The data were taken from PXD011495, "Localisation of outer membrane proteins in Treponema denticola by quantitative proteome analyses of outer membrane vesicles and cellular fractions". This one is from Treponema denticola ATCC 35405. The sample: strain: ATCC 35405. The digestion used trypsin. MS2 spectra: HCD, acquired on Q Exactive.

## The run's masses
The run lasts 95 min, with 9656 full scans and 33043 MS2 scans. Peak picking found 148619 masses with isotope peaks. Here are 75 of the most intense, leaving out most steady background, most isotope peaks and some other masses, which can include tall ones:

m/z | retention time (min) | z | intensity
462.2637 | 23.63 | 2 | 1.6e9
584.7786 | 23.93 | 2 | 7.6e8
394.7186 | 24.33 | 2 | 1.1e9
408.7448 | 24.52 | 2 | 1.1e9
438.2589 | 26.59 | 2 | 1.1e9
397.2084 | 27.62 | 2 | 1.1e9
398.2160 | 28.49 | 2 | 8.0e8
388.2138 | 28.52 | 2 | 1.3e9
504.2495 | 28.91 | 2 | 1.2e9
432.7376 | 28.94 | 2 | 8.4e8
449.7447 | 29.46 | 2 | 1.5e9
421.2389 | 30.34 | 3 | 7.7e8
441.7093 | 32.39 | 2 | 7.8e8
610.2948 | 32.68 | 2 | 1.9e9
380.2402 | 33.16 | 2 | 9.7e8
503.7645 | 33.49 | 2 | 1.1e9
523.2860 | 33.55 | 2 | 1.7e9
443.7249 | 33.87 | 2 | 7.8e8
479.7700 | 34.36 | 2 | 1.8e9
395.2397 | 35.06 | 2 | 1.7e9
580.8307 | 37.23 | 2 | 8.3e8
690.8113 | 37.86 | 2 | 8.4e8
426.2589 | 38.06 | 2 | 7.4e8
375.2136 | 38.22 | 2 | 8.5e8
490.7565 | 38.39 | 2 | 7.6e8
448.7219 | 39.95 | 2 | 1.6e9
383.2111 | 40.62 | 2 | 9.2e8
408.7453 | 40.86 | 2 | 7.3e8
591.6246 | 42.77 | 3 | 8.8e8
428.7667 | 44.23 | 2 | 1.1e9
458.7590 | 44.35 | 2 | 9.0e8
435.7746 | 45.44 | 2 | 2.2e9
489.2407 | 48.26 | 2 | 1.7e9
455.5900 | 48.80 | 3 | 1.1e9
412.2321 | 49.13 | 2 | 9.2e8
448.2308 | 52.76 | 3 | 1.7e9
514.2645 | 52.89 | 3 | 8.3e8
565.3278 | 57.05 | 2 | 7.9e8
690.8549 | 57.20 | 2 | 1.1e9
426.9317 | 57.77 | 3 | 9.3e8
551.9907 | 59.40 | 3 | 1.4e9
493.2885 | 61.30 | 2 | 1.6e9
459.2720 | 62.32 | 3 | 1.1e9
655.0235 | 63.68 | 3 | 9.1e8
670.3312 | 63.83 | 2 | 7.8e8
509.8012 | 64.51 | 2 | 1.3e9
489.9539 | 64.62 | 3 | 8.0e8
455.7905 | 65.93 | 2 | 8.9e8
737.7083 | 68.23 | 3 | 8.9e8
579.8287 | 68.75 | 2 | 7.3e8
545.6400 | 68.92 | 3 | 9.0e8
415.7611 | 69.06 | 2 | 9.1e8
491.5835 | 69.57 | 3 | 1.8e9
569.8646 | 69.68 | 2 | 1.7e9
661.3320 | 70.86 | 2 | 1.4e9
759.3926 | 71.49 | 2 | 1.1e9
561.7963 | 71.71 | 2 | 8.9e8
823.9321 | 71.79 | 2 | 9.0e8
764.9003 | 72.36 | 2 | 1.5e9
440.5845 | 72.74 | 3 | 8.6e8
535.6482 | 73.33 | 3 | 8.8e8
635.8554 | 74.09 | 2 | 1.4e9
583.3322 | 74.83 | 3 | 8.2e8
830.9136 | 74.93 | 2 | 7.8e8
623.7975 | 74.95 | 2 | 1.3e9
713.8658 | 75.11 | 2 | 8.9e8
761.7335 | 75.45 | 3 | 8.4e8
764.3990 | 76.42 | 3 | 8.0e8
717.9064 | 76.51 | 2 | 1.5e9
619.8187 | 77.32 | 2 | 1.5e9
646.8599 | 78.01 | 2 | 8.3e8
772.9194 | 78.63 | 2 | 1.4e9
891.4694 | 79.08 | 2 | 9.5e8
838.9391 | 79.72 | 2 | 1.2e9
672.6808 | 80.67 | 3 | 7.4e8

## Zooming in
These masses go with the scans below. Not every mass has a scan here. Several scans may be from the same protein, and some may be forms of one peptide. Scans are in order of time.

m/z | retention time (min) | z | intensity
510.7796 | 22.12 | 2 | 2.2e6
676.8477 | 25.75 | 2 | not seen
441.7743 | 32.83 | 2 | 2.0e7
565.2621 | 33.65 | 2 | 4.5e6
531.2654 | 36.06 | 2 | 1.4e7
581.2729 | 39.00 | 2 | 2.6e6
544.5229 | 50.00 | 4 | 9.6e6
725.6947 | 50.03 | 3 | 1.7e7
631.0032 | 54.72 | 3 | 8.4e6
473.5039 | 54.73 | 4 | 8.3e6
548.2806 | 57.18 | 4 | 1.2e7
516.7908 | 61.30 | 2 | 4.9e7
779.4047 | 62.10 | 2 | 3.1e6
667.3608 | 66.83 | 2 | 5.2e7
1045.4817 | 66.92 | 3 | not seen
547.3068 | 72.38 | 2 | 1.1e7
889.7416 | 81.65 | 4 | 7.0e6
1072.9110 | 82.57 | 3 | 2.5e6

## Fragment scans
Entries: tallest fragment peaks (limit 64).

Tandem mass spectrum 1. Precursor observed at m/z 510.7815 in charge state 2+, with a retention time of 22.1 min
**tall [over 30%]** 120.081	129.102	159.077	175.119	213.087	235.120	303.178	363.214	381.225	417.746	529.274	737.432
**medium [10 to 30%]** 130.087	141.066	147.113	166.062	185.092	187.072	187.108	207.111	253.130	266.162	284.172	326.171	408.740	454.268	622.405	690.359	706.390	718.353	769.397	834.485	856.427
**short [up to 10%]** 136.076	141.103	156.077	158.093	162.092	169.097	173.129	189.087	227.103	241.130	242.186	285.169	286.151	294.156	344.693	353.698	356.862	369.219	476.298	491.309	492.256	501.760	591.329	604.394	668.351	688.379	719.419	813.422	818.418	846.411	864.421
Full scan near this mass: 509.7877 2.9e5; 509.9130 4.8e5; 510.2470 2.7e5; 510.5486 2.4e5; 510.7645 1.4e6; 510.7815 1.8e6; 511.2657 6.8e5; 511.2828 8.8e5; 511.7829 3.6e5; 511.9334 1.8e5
Shortlist:
#1 DAPDLKPHK, high
From: Major facilitator superfamily (MFS) profile domain-containing protein (TDE_1731, Q73LY1)
Annotation: 381.225 = y3, 159.077 = a2, 129.102 = y1-H2O, 417.746 = y7++, 737.432 = y6, 363.214 = y3-H2O, 147.113 = y1, 622.405 = y5, 130.087 = y1-NH3, 856.427 = b8-H2O, 326.171 = PDL internal, 834.485 = y7, 284.172 = y2, 408.740 = y7-H2O++, 187.072 = b2, 266.162 = y2-H2O, 454.268 = PDLK internal, 688.379 = PDLKPH internal, 491.309 = y4-H2O, 369.219 = y6++, 719.419 = y6-H2O, 476.298 = LKPH internal
Apparently also in the isolation window: FSTRPEQR, 2+, precursor 510.76. Ions: 175.119 = y1, 303.178 = y2, 492.256 = b4, 529.274 = y4, 718.353 = b6, 846.411 = b7

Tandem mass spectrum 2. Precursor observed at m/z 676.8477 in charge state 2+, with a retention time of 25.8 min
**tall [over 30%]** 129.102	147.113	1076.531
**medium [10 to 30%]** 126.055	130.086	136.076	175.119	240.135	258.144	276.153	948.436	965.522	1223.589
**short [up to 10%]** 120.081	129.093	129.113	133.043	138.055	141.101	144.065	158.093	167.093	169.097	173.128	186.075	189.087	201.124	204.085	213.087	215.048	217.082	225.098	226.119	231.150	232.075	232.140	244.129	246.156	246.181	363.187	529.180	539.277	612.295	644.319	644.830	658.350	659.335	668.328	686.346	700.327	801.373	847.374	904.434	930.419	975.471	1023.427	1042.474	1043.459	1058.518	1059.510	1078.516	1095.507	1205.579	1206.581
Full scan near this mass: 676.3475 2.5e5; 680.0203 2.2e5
Shortlist:
#1 KFTAERVEDEK selected as M+1, very high
From: Nitroreductase family protein (TDE_0708, Q73PT8)
Annotation: 129.102 = y1-H2O, 1076.531 = b9, 147.113 = y1, 258.144 = y2-H2O, 130.086 = y1-NH3, 1223.589 = y10, 276.153 = y2, 120.081 = Imm-F, 1206.581 = b10 13C, 1059.510 = b9-NH3, 975.471 = y8, 612.295 = y10++, 1058.518 = b9-H2O, 1205.579 = b10, 904.434 = y7, 129.113 = Imm-R

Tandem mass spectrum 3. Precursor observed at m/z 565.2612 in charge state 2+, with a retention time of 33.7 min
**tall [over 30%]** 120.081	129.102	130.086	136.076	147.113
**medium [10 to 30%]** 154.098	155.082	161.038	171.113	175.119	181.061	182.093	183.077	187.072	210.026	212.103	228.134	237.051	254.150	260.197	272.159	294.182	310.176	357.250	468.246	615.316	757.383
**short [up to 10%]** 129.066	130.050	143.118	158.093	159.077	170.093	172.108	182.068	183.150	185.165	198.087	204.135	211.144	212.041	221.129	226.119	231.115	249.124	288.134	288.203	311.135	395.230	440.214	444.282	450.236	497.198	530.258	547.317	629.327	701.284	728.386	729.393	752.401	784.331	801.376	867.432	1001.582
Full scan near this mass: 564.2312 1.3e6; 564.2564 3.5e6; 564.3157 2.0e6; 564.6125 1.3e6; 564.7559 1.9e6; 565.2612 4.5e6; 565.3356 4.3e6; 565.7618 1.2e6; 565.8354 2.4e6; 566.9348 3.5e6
Shortlist:
#1 QAEGEFGTYK, very high
From: Type I restriction-modification system, R subunit (hsdR-2, Q73J29)
Annotation: 129.102 = y1-H2O, 147.113 = y1, 130.086 = y1-NH3, 136.076 = Imm-Y, 120.081 = Imm-F, 310.176 = y2, 182.093 = b2-H2O, 615.316 = y5, 468.246 = y4, 183.077 = b2-NH3, 172.108 = a2, 801.376 = y7, 497.198 = b5-H2O, 701.284 = b7-H2O, 450.236 = y4-H2O, 311.135 = b3-H2O

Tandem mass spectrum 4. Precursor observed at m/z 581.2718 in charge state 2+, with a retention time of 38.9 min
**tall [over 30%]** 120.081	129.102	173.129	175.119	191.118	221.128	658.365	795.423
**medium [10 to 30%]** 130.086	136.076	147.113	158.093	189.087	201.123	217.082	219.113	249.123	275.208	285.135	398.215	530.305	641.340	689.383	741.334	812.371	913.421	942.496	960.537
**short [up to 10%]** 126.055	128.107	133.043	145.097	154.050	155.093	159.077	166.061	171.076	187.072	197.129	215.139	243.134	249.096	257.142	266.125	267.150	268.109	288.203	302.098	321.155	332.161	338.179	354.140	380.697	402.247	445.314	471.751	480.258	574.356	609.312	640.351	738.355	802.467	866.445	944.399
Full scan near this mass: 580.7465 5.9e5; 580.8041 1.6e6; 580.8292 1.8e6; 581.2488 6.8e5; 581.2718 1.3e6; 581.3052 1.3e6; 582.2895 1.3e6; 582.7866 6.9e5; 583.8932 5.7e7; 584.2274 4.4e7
Shortlist:
#1 TFTAC[Carbamidomethyl]TAAYR, very high
From: Type I restriction-modification system, R subunit (hsdR-2, Q73J29)
Annotation: 120.081 = Imm-F, 221.128 = a2, 175.119 = y1, 913.421 = y8, 741.334 = y6, 136.076 = Imm-Y, 812.371 = y7, 249.123 = b2, 158.093 = y1-NH3, 480.258 = y4, 332.161 = b3-H2O, 133.043 = Imm-C(cam), 338.179 = y2, 321.155 = y2-NH3
Apparently also in the isolation window: SIGTIDEGLKK, 2+, precursor 580.83. Ions: 147.113 = y1, 201.123 = b2, 275.208 = y2, 445.314 = y4, 574.356 = y5, 689.383 = y6, 802.467 = y7, 960.537 = y9

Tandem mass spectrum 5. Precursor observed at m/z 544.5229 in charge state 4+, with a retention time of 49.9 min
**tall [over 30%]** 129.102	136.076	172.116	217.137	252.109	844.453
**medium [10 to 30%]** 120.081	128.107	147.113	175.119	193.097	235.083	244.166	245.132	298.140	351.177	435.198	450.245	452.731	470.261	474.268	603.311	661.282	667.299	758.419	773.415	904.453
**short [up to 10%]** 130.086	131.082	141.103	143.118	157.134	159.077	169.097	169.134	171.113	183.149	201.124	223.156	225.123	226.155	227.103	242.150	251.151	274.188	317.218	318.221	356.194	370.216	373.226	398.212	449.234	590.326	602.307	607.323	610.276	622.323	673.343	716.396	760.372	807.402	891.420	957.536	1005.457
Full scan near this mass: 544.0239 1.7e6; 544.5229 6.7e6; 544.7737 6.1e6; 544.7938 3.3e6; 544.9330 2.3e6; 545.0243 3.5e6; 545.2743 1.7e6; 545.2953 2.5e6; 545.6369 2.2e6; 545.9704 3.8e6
Shortlist:
#1 NHVVC[Carbamidomethyl]GISAIGYPAEHPEPK, very high
From: Nitroreductase family protein (TDE_0708, Q73PT8)
Annotation: 136.076 = Imm-Y, 129.102 = y1-H2O, 252.109 = b2, 244.166 = y2, 904.453 = y8, 351.177 = b3, 452.731 = y8++, 667.299 = b6, 147.113 = y1, 298.140 = PAE internal, 470.261 = y4, 450.245 = b4, 235.083 = b2-NH3, 435.198 = PAEH internal, 242.150 = AIG internal, 130.086 = y1-NH3, 807.402 = y7, 226.155 = y2-H2O, 610.276 = b5, 607.323 = y5

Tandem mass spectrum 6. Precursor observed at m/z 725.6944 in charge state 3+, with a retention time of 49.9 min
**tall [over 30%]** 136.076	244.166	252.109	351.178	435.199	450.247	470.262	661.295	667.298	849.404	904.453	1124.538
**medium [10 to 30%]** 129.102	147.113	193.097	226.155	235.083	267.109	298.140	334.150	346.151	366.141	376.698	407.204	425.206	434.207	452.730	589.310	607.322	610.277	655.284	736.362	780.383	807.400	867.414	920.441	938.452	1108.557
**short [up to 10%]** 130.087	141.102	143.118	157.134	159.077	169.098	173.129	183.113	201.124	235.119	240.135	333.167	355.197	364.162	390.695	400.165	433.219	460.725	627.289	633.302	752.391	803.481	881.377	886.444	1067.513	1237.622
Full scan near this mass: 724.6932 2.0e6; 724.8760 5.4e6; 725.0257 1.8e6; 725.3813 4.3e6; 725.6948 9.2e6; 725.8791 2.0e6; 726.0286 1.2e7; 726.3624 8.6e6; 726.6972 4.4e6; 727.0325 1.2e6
Same neutral mass as scan 5, in a different charge state and at about the same time. Recurring here: scan 5's b6, y1, y2, y4, y5, y7, y8 and y8++.
Shortlist:
#1 NHVVC[Carbamidomethyl]GISAIGYPAEHPEPK, very high
From: Nitroreductase family protein (TDE_0708, Q73PT8)
Annotation: 136.076 = Imm-Y, 244.166 = y2, 904.453 = y8, 252.109 = b2, 351.178 = b3, 470.262 = y4, 667.298 = b6, 435.199 = PAEH internal, 661.295 = PAEHPE internal, 450.247 = b4, 849.404 = b8-H2O, 1124.538 = y10, 780.383 = b7, 920.441 = b9-H2O, 452.730 = y8++, 425.206 = b8-H2O++, 235.083 = b2-NH3, 610.277 = b5, 129.102 = y1-H2O, 938.452 = b9, 589.310 = y5-H2O, 807.400 = y7, 607.322 = y5, 867.414 = b8, 346.151 = EHP-H2O internal, 226.155 = y2-H2O, 434.207 = b8++, 298.140 = PAE internal, 334.150 = b6++, 267.109 = EH internal, 147.113 = y1, 1108.557 = b11, 736.362 = y6, 355.197 = y3-H2O, 183.113 = IS-H2O internal, 169.098 = PA internal, 752.391 = a7, 364.162 = EHP internal, 173.129 = IS-CO internal, 1067.513 = y9, 141.102 = PA-CO internal, 235.119 = HP internal, 390.695 = b7++, 460.725 = b9-H2O++, 201.124 = IS internal, 333.167 = b3-H2O, 1237.622 = y11, 159.077 = SA internal, 433.219 = b4-NH3, 130.087 = y1-NH3, 886.444 = y8-H2O

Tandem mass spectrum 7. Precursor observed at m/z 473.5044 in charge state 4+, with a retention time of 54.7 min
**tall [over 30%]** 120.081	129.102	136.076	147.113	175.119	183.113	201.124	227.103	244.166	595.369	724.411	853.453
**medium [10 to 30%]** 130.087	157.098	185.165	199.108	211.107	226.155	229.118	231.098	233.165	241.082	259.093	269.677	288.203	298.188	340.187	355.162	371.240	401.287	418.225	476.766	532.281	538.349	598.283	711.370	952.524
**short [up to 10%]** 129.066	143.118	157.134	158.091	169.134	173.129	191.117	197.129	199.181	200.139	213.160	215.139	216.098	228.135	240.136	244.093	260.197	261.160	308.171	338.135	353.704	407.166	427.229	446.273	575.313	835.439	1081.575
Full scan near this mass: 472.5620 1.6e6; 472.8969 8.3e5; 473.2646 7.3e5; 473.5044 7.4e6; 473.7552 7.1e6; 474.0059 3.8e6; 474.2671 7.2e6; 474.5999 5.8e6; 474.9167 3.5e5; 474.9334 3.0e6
Shortlist:
#1 NEKPELVEVEEGHLIR, very high
From: Oligopeptide/dipeptide ABC transporter, ATP-binding protein (TDE_1068, F7IU52)
Annotation: 175.119 = y1, 853.453 = y7, 595.369 = y5, 724.411 = y6, 401.287 = y3, 418.225 = y7-H2O++, 340.187 = PEL internal, 288.203 = y2, 711.370 = b6, 598.283 = b5, 355.162 = b3-NH3, 269.677 = y4++, 532.281 = y9-H2O++, 538.349 = y4, 298.188 = y5++, 952.524 = y8, 476.766 = y8++, 835.439 = y7-H2O, 244.093 = b2, 353.704 = y6-H2O++, 216.098 = a2, 308.171 = GHL internal, 427.229 = y7++, 1081.575 = y9, 158.091 = y1-NH3

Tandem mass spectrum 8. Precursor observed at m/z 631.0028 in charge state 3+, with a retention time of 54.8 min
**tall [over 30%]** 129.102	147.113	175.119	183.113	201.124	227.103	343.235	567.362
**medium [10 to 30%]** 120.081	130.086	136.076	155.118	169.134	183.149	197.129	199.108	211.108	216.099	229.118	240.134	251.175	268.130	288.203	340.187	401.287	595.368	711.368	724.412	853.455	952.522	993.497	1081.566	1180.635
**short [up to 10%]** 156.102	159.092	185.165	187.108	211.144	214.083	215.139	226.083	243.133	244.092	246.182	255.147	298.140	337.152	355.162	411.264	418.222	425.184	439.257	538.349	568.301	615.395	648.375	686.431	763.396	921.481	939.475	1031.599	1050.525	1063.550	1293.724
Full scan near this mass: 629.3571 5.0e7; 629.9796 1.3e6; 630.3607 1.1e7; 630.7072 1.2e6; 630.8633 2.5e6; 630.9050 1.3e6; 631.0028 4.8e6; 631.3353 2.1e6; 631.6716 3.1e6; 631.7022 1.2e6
The same neutral mass as scan 7, at another charge and at about the same time. Recurring here: scan 7's y2, y3, y4, y5, y6, y7, y8 and y9.
Shortlist:
#1 NEKPELVEVEEGHLIR, very high
From: Oligopeptide/dipeptide ABC transporter, ATP-binding protein (TDE_1068, F7IU52)
Annotation: 175.119 = y1, 340.187 = PEL internal, 853.455 = y7, 595.368 = y5, 724.412 = y6, 1081.566 = y9, 952.522 = y8, 288.203 = y2, 711.368 = b6, 216.099 = a2, 1180.635 = y10, 401.287 = y3, 939.475 = b8, 244.092 = b2, 538.349 = y4, 226.083 = b2-H2O, 355.162 = b3-NH3, 418.222 = y7-H2O++, 439.257 = PELV internal, 1063.550 = y9-H2O, 568.301 = PELVE internal, 1293.724 = y11

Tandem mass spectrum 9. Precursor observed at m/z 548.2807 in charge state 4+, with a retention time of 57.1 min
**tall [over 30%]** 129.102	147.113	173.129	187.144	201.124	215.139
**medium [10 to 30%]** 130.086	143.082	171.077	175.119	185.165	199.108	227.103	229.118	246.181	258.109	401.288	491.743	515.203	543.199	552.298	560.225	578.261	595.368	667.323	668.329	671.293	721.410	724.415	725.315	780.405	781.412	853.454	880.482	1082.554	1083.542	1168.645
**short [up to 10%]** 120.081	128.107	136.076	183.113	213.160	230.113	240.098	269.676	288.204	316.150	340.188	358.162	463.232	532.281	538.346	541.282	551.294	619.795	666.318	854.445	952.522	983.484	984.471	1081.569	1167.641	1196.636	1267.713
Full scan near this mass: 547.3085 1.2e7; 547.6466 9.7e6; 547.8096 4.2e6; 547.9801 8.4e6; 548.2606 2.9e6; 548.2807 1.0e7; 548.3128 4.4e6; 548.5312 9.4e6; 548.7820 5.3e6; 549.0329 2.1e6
Compared with scan 7, this peptide measures about 299.11 Da heavier. The peaks in common include scan 7's y3, y4, y4++, y5, y6, y7, y8 and y9. Shifted by that mass: that scan's b2 to 543.199 (b4 here).
Shortlist:
#1 C[Pyro-carbamidomethyl]RNEKPELVEVEEGHLIR, moderate
From: Oligopeptide/dipeptide ABC transporter, ATP-binding protein (TDE_1068, F7IU52), if the peptide is right
Annotation: 175.119 = y1, 401.288 = y3, 595.368 = y5, 671.293 = b5, 543.199 = b4, 853.454 = y7, 724.415 = y6, 515.203 = a4, 1081.569 = y9, 538.346 = y4, 288.204 = y2, 952.522 = y8, 541.282 = y9++, 532.281 = y9-H2O++, 269.676 = y4++, 619.795 = b10++

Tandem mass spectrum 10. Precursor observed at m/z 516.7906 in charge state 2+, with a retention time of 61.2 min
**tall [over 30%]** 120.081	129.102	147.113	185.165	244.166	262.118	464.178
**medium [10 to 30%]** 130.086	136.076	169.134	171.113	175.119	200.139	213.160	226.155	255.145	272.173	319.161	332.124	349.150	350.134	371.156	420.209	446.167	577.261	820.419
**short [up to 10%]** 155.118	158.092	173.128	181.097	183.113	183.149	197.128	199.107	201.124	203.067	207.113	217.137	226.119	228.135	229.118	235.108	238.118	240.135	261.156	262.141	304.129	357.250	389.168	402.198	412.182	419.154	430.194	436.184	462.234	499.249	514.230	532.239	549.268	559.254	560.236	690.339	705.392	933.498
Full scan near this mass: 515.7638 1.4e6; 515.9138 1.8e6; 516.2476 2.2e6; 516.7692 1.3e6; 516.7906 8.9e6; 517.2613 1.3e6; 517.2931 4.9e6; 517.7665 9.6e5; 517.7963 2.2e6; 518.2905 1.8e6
Shortlist:
#1 VLDSFNIPK, very high
From: Nitroreductase family protein (TDE_0708, Q73PT8)
Annotation: 185.165 = a2, 244.166 = y2, 120.081 = Imm-F, 464.178 = DSFN internal, 129.102 = y1-H2O, 147.113 = y1, 332.124 = DSF-H2O internal, 130.086 = y1-NH3, 213.160 = b2, 226.155 = y2-H2O, 349.150 = SFN internal, 820.419 = y7, 350.134 = DSF internal, 705.392 = y6, 402.198 = y7-NH3++, 357.250 = y3, 462.234 = SFNI internal, 933.498 = y8

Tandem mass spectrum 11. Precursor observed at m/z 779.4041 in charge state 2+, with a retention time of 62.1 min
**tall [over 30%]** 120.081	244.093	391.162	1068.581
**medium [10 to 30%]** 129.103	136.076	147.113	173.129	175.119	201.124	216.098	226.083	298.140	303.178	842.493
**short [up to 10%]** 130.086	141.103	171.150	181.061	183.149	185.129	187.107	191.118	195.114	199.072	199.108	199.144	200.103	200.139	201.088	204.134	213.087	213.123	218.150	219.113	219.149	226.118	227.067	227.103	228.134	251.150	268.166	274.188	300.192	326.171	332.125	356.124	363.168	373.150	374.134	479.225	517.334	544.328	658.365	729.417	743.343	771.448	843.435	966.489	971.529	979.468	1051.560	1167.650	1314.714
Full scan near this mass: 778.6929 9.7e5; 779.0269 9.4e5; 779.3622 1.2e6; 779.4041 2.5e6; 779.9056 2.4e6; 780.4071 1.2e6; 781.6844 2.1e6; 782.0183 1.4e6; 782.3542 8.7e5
Shortlist:
#1 NEFVPEAINAQAVR, very high
From: Type I restriction-modification system, R subunit (hsdR-2, Q73J29)
Annotation: 1068.581 = y10, 120.081 = Imm-F, 391.162 = b3, 244.093 = b2, 216.098 = a2, 175.119 = y1, 842.493 = y8, 226.083 = b2-H2O, 298.140 = PEA internal, 374.134 = b3-NH3, 1167.650 = y11, 373.150 = b3-H2O, 658.365 = y6, 227.067 = b2-NH3, 227.103 = PE internal, 771.448 = y7, 971.529 = y9, 326.171 = VPE internal, 185.129 = AI internal, 200.103 = AQ internal, 199.108 = PE-CO internal, 1051.560 = y10-NH3, 1314.714 = y12, 274.188 = y2, 201.088 = EA internal, 200.139 = IN-CO internal, 363.168 = a3, 228.134 = IN internal

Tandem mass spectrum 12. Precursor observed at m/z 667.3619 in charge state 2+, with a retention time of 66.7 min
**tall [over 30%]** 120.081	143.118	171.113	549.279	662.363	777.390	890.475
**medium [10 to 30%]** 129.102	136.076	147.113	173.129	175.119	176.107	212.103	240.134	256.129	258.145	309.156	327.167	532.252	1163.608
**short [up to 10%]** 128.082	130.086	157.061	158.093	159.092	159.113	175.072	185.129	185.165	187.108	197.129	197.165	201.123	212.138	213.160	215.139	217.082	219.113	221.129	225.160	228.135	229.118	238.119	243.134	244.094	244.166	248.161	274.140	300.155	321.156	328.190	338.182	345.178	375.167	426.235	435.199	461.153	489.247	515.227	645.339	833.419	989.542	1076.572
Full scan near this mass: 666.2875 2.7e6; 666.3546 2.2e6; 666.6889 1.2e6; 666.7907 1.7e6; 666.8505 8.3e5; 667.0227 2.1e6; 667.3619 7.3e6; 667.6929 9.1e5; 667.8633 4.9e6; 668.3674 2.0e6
Shortlist:
#1 AVSSVLDIPNYR, very high
From: Nitroreductase family protein (TDE_0708, Q73PT8)
Annotation: 662.363 = y5, 143.118 = a2, 549.279 = y4, 171.113 = b2, 890.475 = y7, 777.390 = y6, 136.076 = Imm-Y, 256.129 = VSS-H2O internal, 532.252 = y4-NH3, 175.119 = y1, 327.167 = b4-H2O, 1163.608 = y10, 240.134 = b3-H2O, 212.103 = PN internal, 258.145 = b3, 989.542 = y8, 1076.572 = y9, 375.167 = PNY internal, 274.140 = VSS internal, 201.123 = LD-CO internal, 345.178 = b4, 645.339 = y5-NH3, 426.235 = b5-H2O, 321.156 = y2-NH3, 159.113 = VS-CO internal, 187.108 = VS internal, 435.199 = y3-NH3, 338.182 = y2, 158.093 = y1-NH3, 328.190 = VLD internal, 229.118 = LD internal, 185.165 = VL-CO internal, 157.061 = SS-H2O internal, 175.072 = SS internal, 213.160 = VL internal

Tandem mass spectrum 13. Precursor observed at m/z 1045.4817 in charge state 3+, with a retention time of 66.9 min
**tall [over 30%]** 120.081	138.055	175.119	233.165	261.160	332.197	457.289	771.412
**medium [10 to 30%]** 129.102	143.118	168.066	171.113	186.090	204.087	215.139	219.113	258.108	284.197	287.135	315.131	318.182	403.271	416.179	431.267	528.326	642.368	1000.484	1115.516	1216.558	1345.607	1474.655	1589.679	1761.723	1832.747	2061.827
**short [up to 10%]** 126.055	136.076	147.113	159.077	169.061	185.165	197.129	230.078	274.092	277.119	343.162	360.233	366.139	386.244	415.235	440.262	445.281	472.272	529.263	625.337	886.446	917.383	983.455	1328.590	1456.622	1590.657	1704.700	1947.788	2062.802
Shortlist:
#1 LFAVLTGQEINDAGDDEETDNDENAPGKR selected as M+1, very high
From: Type I restriction-modification system, R subunit (hsdR-2, Q73J29)
Annotation: 261.160 = b2, 332.197 = b3, 457.289 = y4, 233.165 = a2, 120.081 = Imm-F, 175.119 = y1, 771.412 = y7, 1000.484 = y9, 1216.558 = y11, 528.326 = y5, 403.271 = a4, 1761.723 = y16, 642.368 = y6, 315.131 = GQE internal, 318.182 = FAV internal, 431.267 = b4, 416.179 = TGQE internal, 215.139 = LT internal, 219.113 = FA internal, 1832.747 = y17, 1115.516 = y10, 1589.679 = y14, 1474.655 = y13, 284.197 = AVL internal, 143.118 = AV-CO internal, 1345.607 = y12, 171.113 = AV internal, 186.090 = GQ internal, 287.135 = TGQ internal, 258.108 = QE internal, 2061.827 = y19, 440.262 = y4-NH3, 886.446 = y8, 230.078 = ND internal, 1947.788 = y18, 360.233 = y3, 197.129 = LT-H2O internal, 1456.622 = y13-H2O, 159.077 = TG internal, 983.455 = y9-NH3, 625.337 = y6-NH3, 1704.700 = y15, 343.162 = IND internal

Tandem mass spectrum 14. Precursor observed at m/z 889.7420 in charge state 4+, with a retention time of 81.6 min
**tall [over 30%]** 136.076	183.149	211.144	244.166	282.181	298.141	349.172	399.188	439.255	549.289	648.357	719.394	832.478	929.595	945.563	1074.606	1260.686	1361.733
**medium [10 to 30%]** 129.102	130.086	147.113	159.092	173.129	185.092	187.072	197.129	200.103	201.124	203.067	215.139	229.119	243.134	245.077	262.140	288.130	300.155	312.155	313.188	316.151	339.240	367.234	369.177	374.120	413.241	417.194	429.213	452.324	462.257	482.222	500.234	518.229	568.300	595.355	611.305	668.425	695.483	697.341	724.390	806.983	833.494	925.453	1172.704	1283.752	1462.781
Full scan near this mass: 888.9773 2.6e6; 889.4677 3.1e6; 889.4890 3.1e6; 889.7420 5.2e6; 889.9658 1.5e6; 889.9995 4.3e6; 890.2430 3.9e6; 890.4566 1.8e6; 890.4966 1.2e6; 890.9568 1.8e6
Shortlist:
#1 EGLLESIPLLDEEVEYLAQIQGSVPHPLKLPK selected as M+1, high
From: Oligopeptide/dipeptide ABC transporter, ATP-binding protein (TDE_1068, F7IU52)
Annotation: 244.166 = y2, 136.076 = Imm-Y, 929.595 = y8, 129.102 = y1-H2O, 300.155 = b3, 147.113 = y1, 695.483 = y6, 187.072 = b2, 724.390 = b7-H2O, 339.240 = y3-H2O, 806.983 = y15++, 611.305 = b6-H2O, 1283.752 = y12-NH3, 130.086 = y1-NH3, 413.241 = b4

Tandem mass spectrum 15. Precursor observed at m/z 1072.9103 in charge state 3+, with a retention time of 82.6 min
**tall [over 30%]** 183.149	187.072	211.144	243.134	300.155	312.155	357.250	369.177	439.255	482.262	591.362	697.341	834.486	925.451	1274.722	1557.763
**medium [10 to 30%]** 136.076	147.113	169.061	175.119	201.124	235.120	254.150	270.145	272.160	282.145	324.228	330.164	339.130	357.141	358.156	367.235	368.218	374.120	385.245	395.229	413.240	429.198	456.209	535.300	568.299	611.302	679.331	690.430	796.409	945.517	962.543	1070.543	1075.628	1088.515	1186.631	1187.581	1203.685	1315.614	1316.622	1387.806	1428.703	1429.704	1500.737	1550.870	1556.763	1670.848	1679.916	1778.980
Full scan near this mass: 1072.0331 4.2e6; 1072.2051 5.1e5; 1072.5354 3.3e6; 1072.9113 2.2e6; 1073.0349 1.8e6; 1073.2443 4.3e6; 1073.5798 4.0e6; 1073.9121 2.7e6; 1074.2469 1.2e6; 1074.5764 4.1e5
Shortlist:
#1 EGLLESIPLLDEEVEYLAQIQGSVPHPLK, very high
From: Oligopeptide/dipeptide ABC transporter, ATP-binding protein (TDE_1068, F7IU52)
Annotation: 591.362 = y5, 357.250 = y3, 300.155 = b3, 187.072 = b2, 439.255 = PLLD internal, 211.144 = IP internal, 697.341 = PLLDEE internal, 1274.722 = y12, 243.134 = LE internal, 183.149 = IP-CO internal, 312.155 = LES-H2O internal, 834.486 = y8, 1075.628 = y10, 945.517 = y9-NH3, 1387.806 = y13, 235.120 = PH internal, 1550.870 = y14, 1679.916 = y15, 568.299 = PLLDE internal, 324.228 = IPL internal, 962.543 = y9, 136.076 = Imm-Y, 395.229 = b4-H2O, 1203.685 = y11, 282.145 = b3-H2O, 611.302 = b6-H2O, 413.240 = b4, 169.061 = b2-H2O, 385.245 = a4, 330.164 = LES internal, 147.113 = y1, 374.120 = DEE internal, 272.160 = a3, 690.430 = y6, 1778.980 = y16, 201.124 = SI internal

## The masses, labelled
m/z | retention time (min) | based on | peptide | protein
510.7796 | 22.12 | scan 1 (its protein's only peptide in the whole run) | DAPDLKPHK | Major facilitator superfamily (MFS) profile domain-containing protein (Q73LY1) (rests on one peptide)
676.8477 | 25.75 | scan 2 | KFTAERVEDEK selected as M+1 | Nitroreductase family protein (Q73PT8)
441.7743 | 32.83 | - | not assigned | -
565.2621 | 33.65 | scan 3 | QAEGEFGTYK | hsdR-2
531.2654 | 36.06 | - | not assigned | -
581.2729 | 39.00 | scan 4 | TFTAC[Carbamidomethyl]TAAYR | hsdR-2
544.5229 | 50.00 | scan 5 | NHVVC[Carbamidomethyl]GISAIGYPAEHPEPK | Nitroreductase family protein (Q73PT8)
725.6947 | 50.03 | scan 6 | NHVVC[Carbamidomethyl]GISAIGYPAEHPEPK | Nitroreductase family protein (Q73PT8)
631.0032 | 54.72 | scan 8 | NEKPELVEVEEGHLIR | Oligopeptide/dipeptide ABC transporter, ATP-binding protein (F7IU52)
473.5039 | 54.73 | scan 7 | NEKPELVEVEEGHLIR | Oligopeptide/dipeptide ABC transporter, ATP-binding protein (F7IU52)
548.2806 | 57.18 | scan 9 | C[Pyro-carbamidomethyl]RNEKPELVEVEEGHLIR (uncertain) | Oligopeptide/dipeptide ABC transporter, ATP-binding protein (F7IU52), if the peptide is right
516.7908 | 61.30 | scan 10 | VLDSFNIPK | Nitroreductase family protein (Q73PT8)
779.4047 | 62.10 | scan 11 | NEFVPEAINAQAVR | hsdR-2
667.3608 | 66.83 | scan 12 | AVSSVLDIPNYR | Nitroreductase family protein (Q73PT8)
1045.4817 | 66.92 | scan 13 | LFAVLTGQEINDAGDDEETDNDENAPGKR selected as M+1 | hsdR-2
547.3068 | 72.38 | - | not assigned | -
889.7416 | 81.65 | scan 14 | EGLLESIPLLDEEVEYLAQIQGSVPHPLKLPK selected as M+1 | Oligopeptide/dipeptide ABC transporter, ATP-binding protein (F7IU52)
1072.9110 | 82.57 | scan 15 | EGLLESIPLLDEEVEYLAQIQGSVPHPLK | Oligopeptide/dipeptide ABC transporter, ATP-binding protein (F7IU52)

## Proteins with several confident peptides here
- Scans 2, 5, 6, 10 and 12: 4 peptides of Nitroreductase family protein (TDE_0708, Q73PT8). These scans cover residues 16-26, 63-74 and 133-161 of its 171 residues.
- Scans 3, 4, 11 and 13: 4 peptides of Type I restriction-modification system, R subunit (hsdR-2, Q73J29). These scans cover residues 40-53, 206-215, 237-246 and 282-310 of its 934 residues.
- Scans 7, 8, 14 and 15: 3 peptides of Oligopeptide/dipeptide ABC transporter, ATP-binding protein (TDE_1068, F7IU52). These scans cover residues 256-287 and 304-319 of its 330 residues. Scan 9 may belong here too.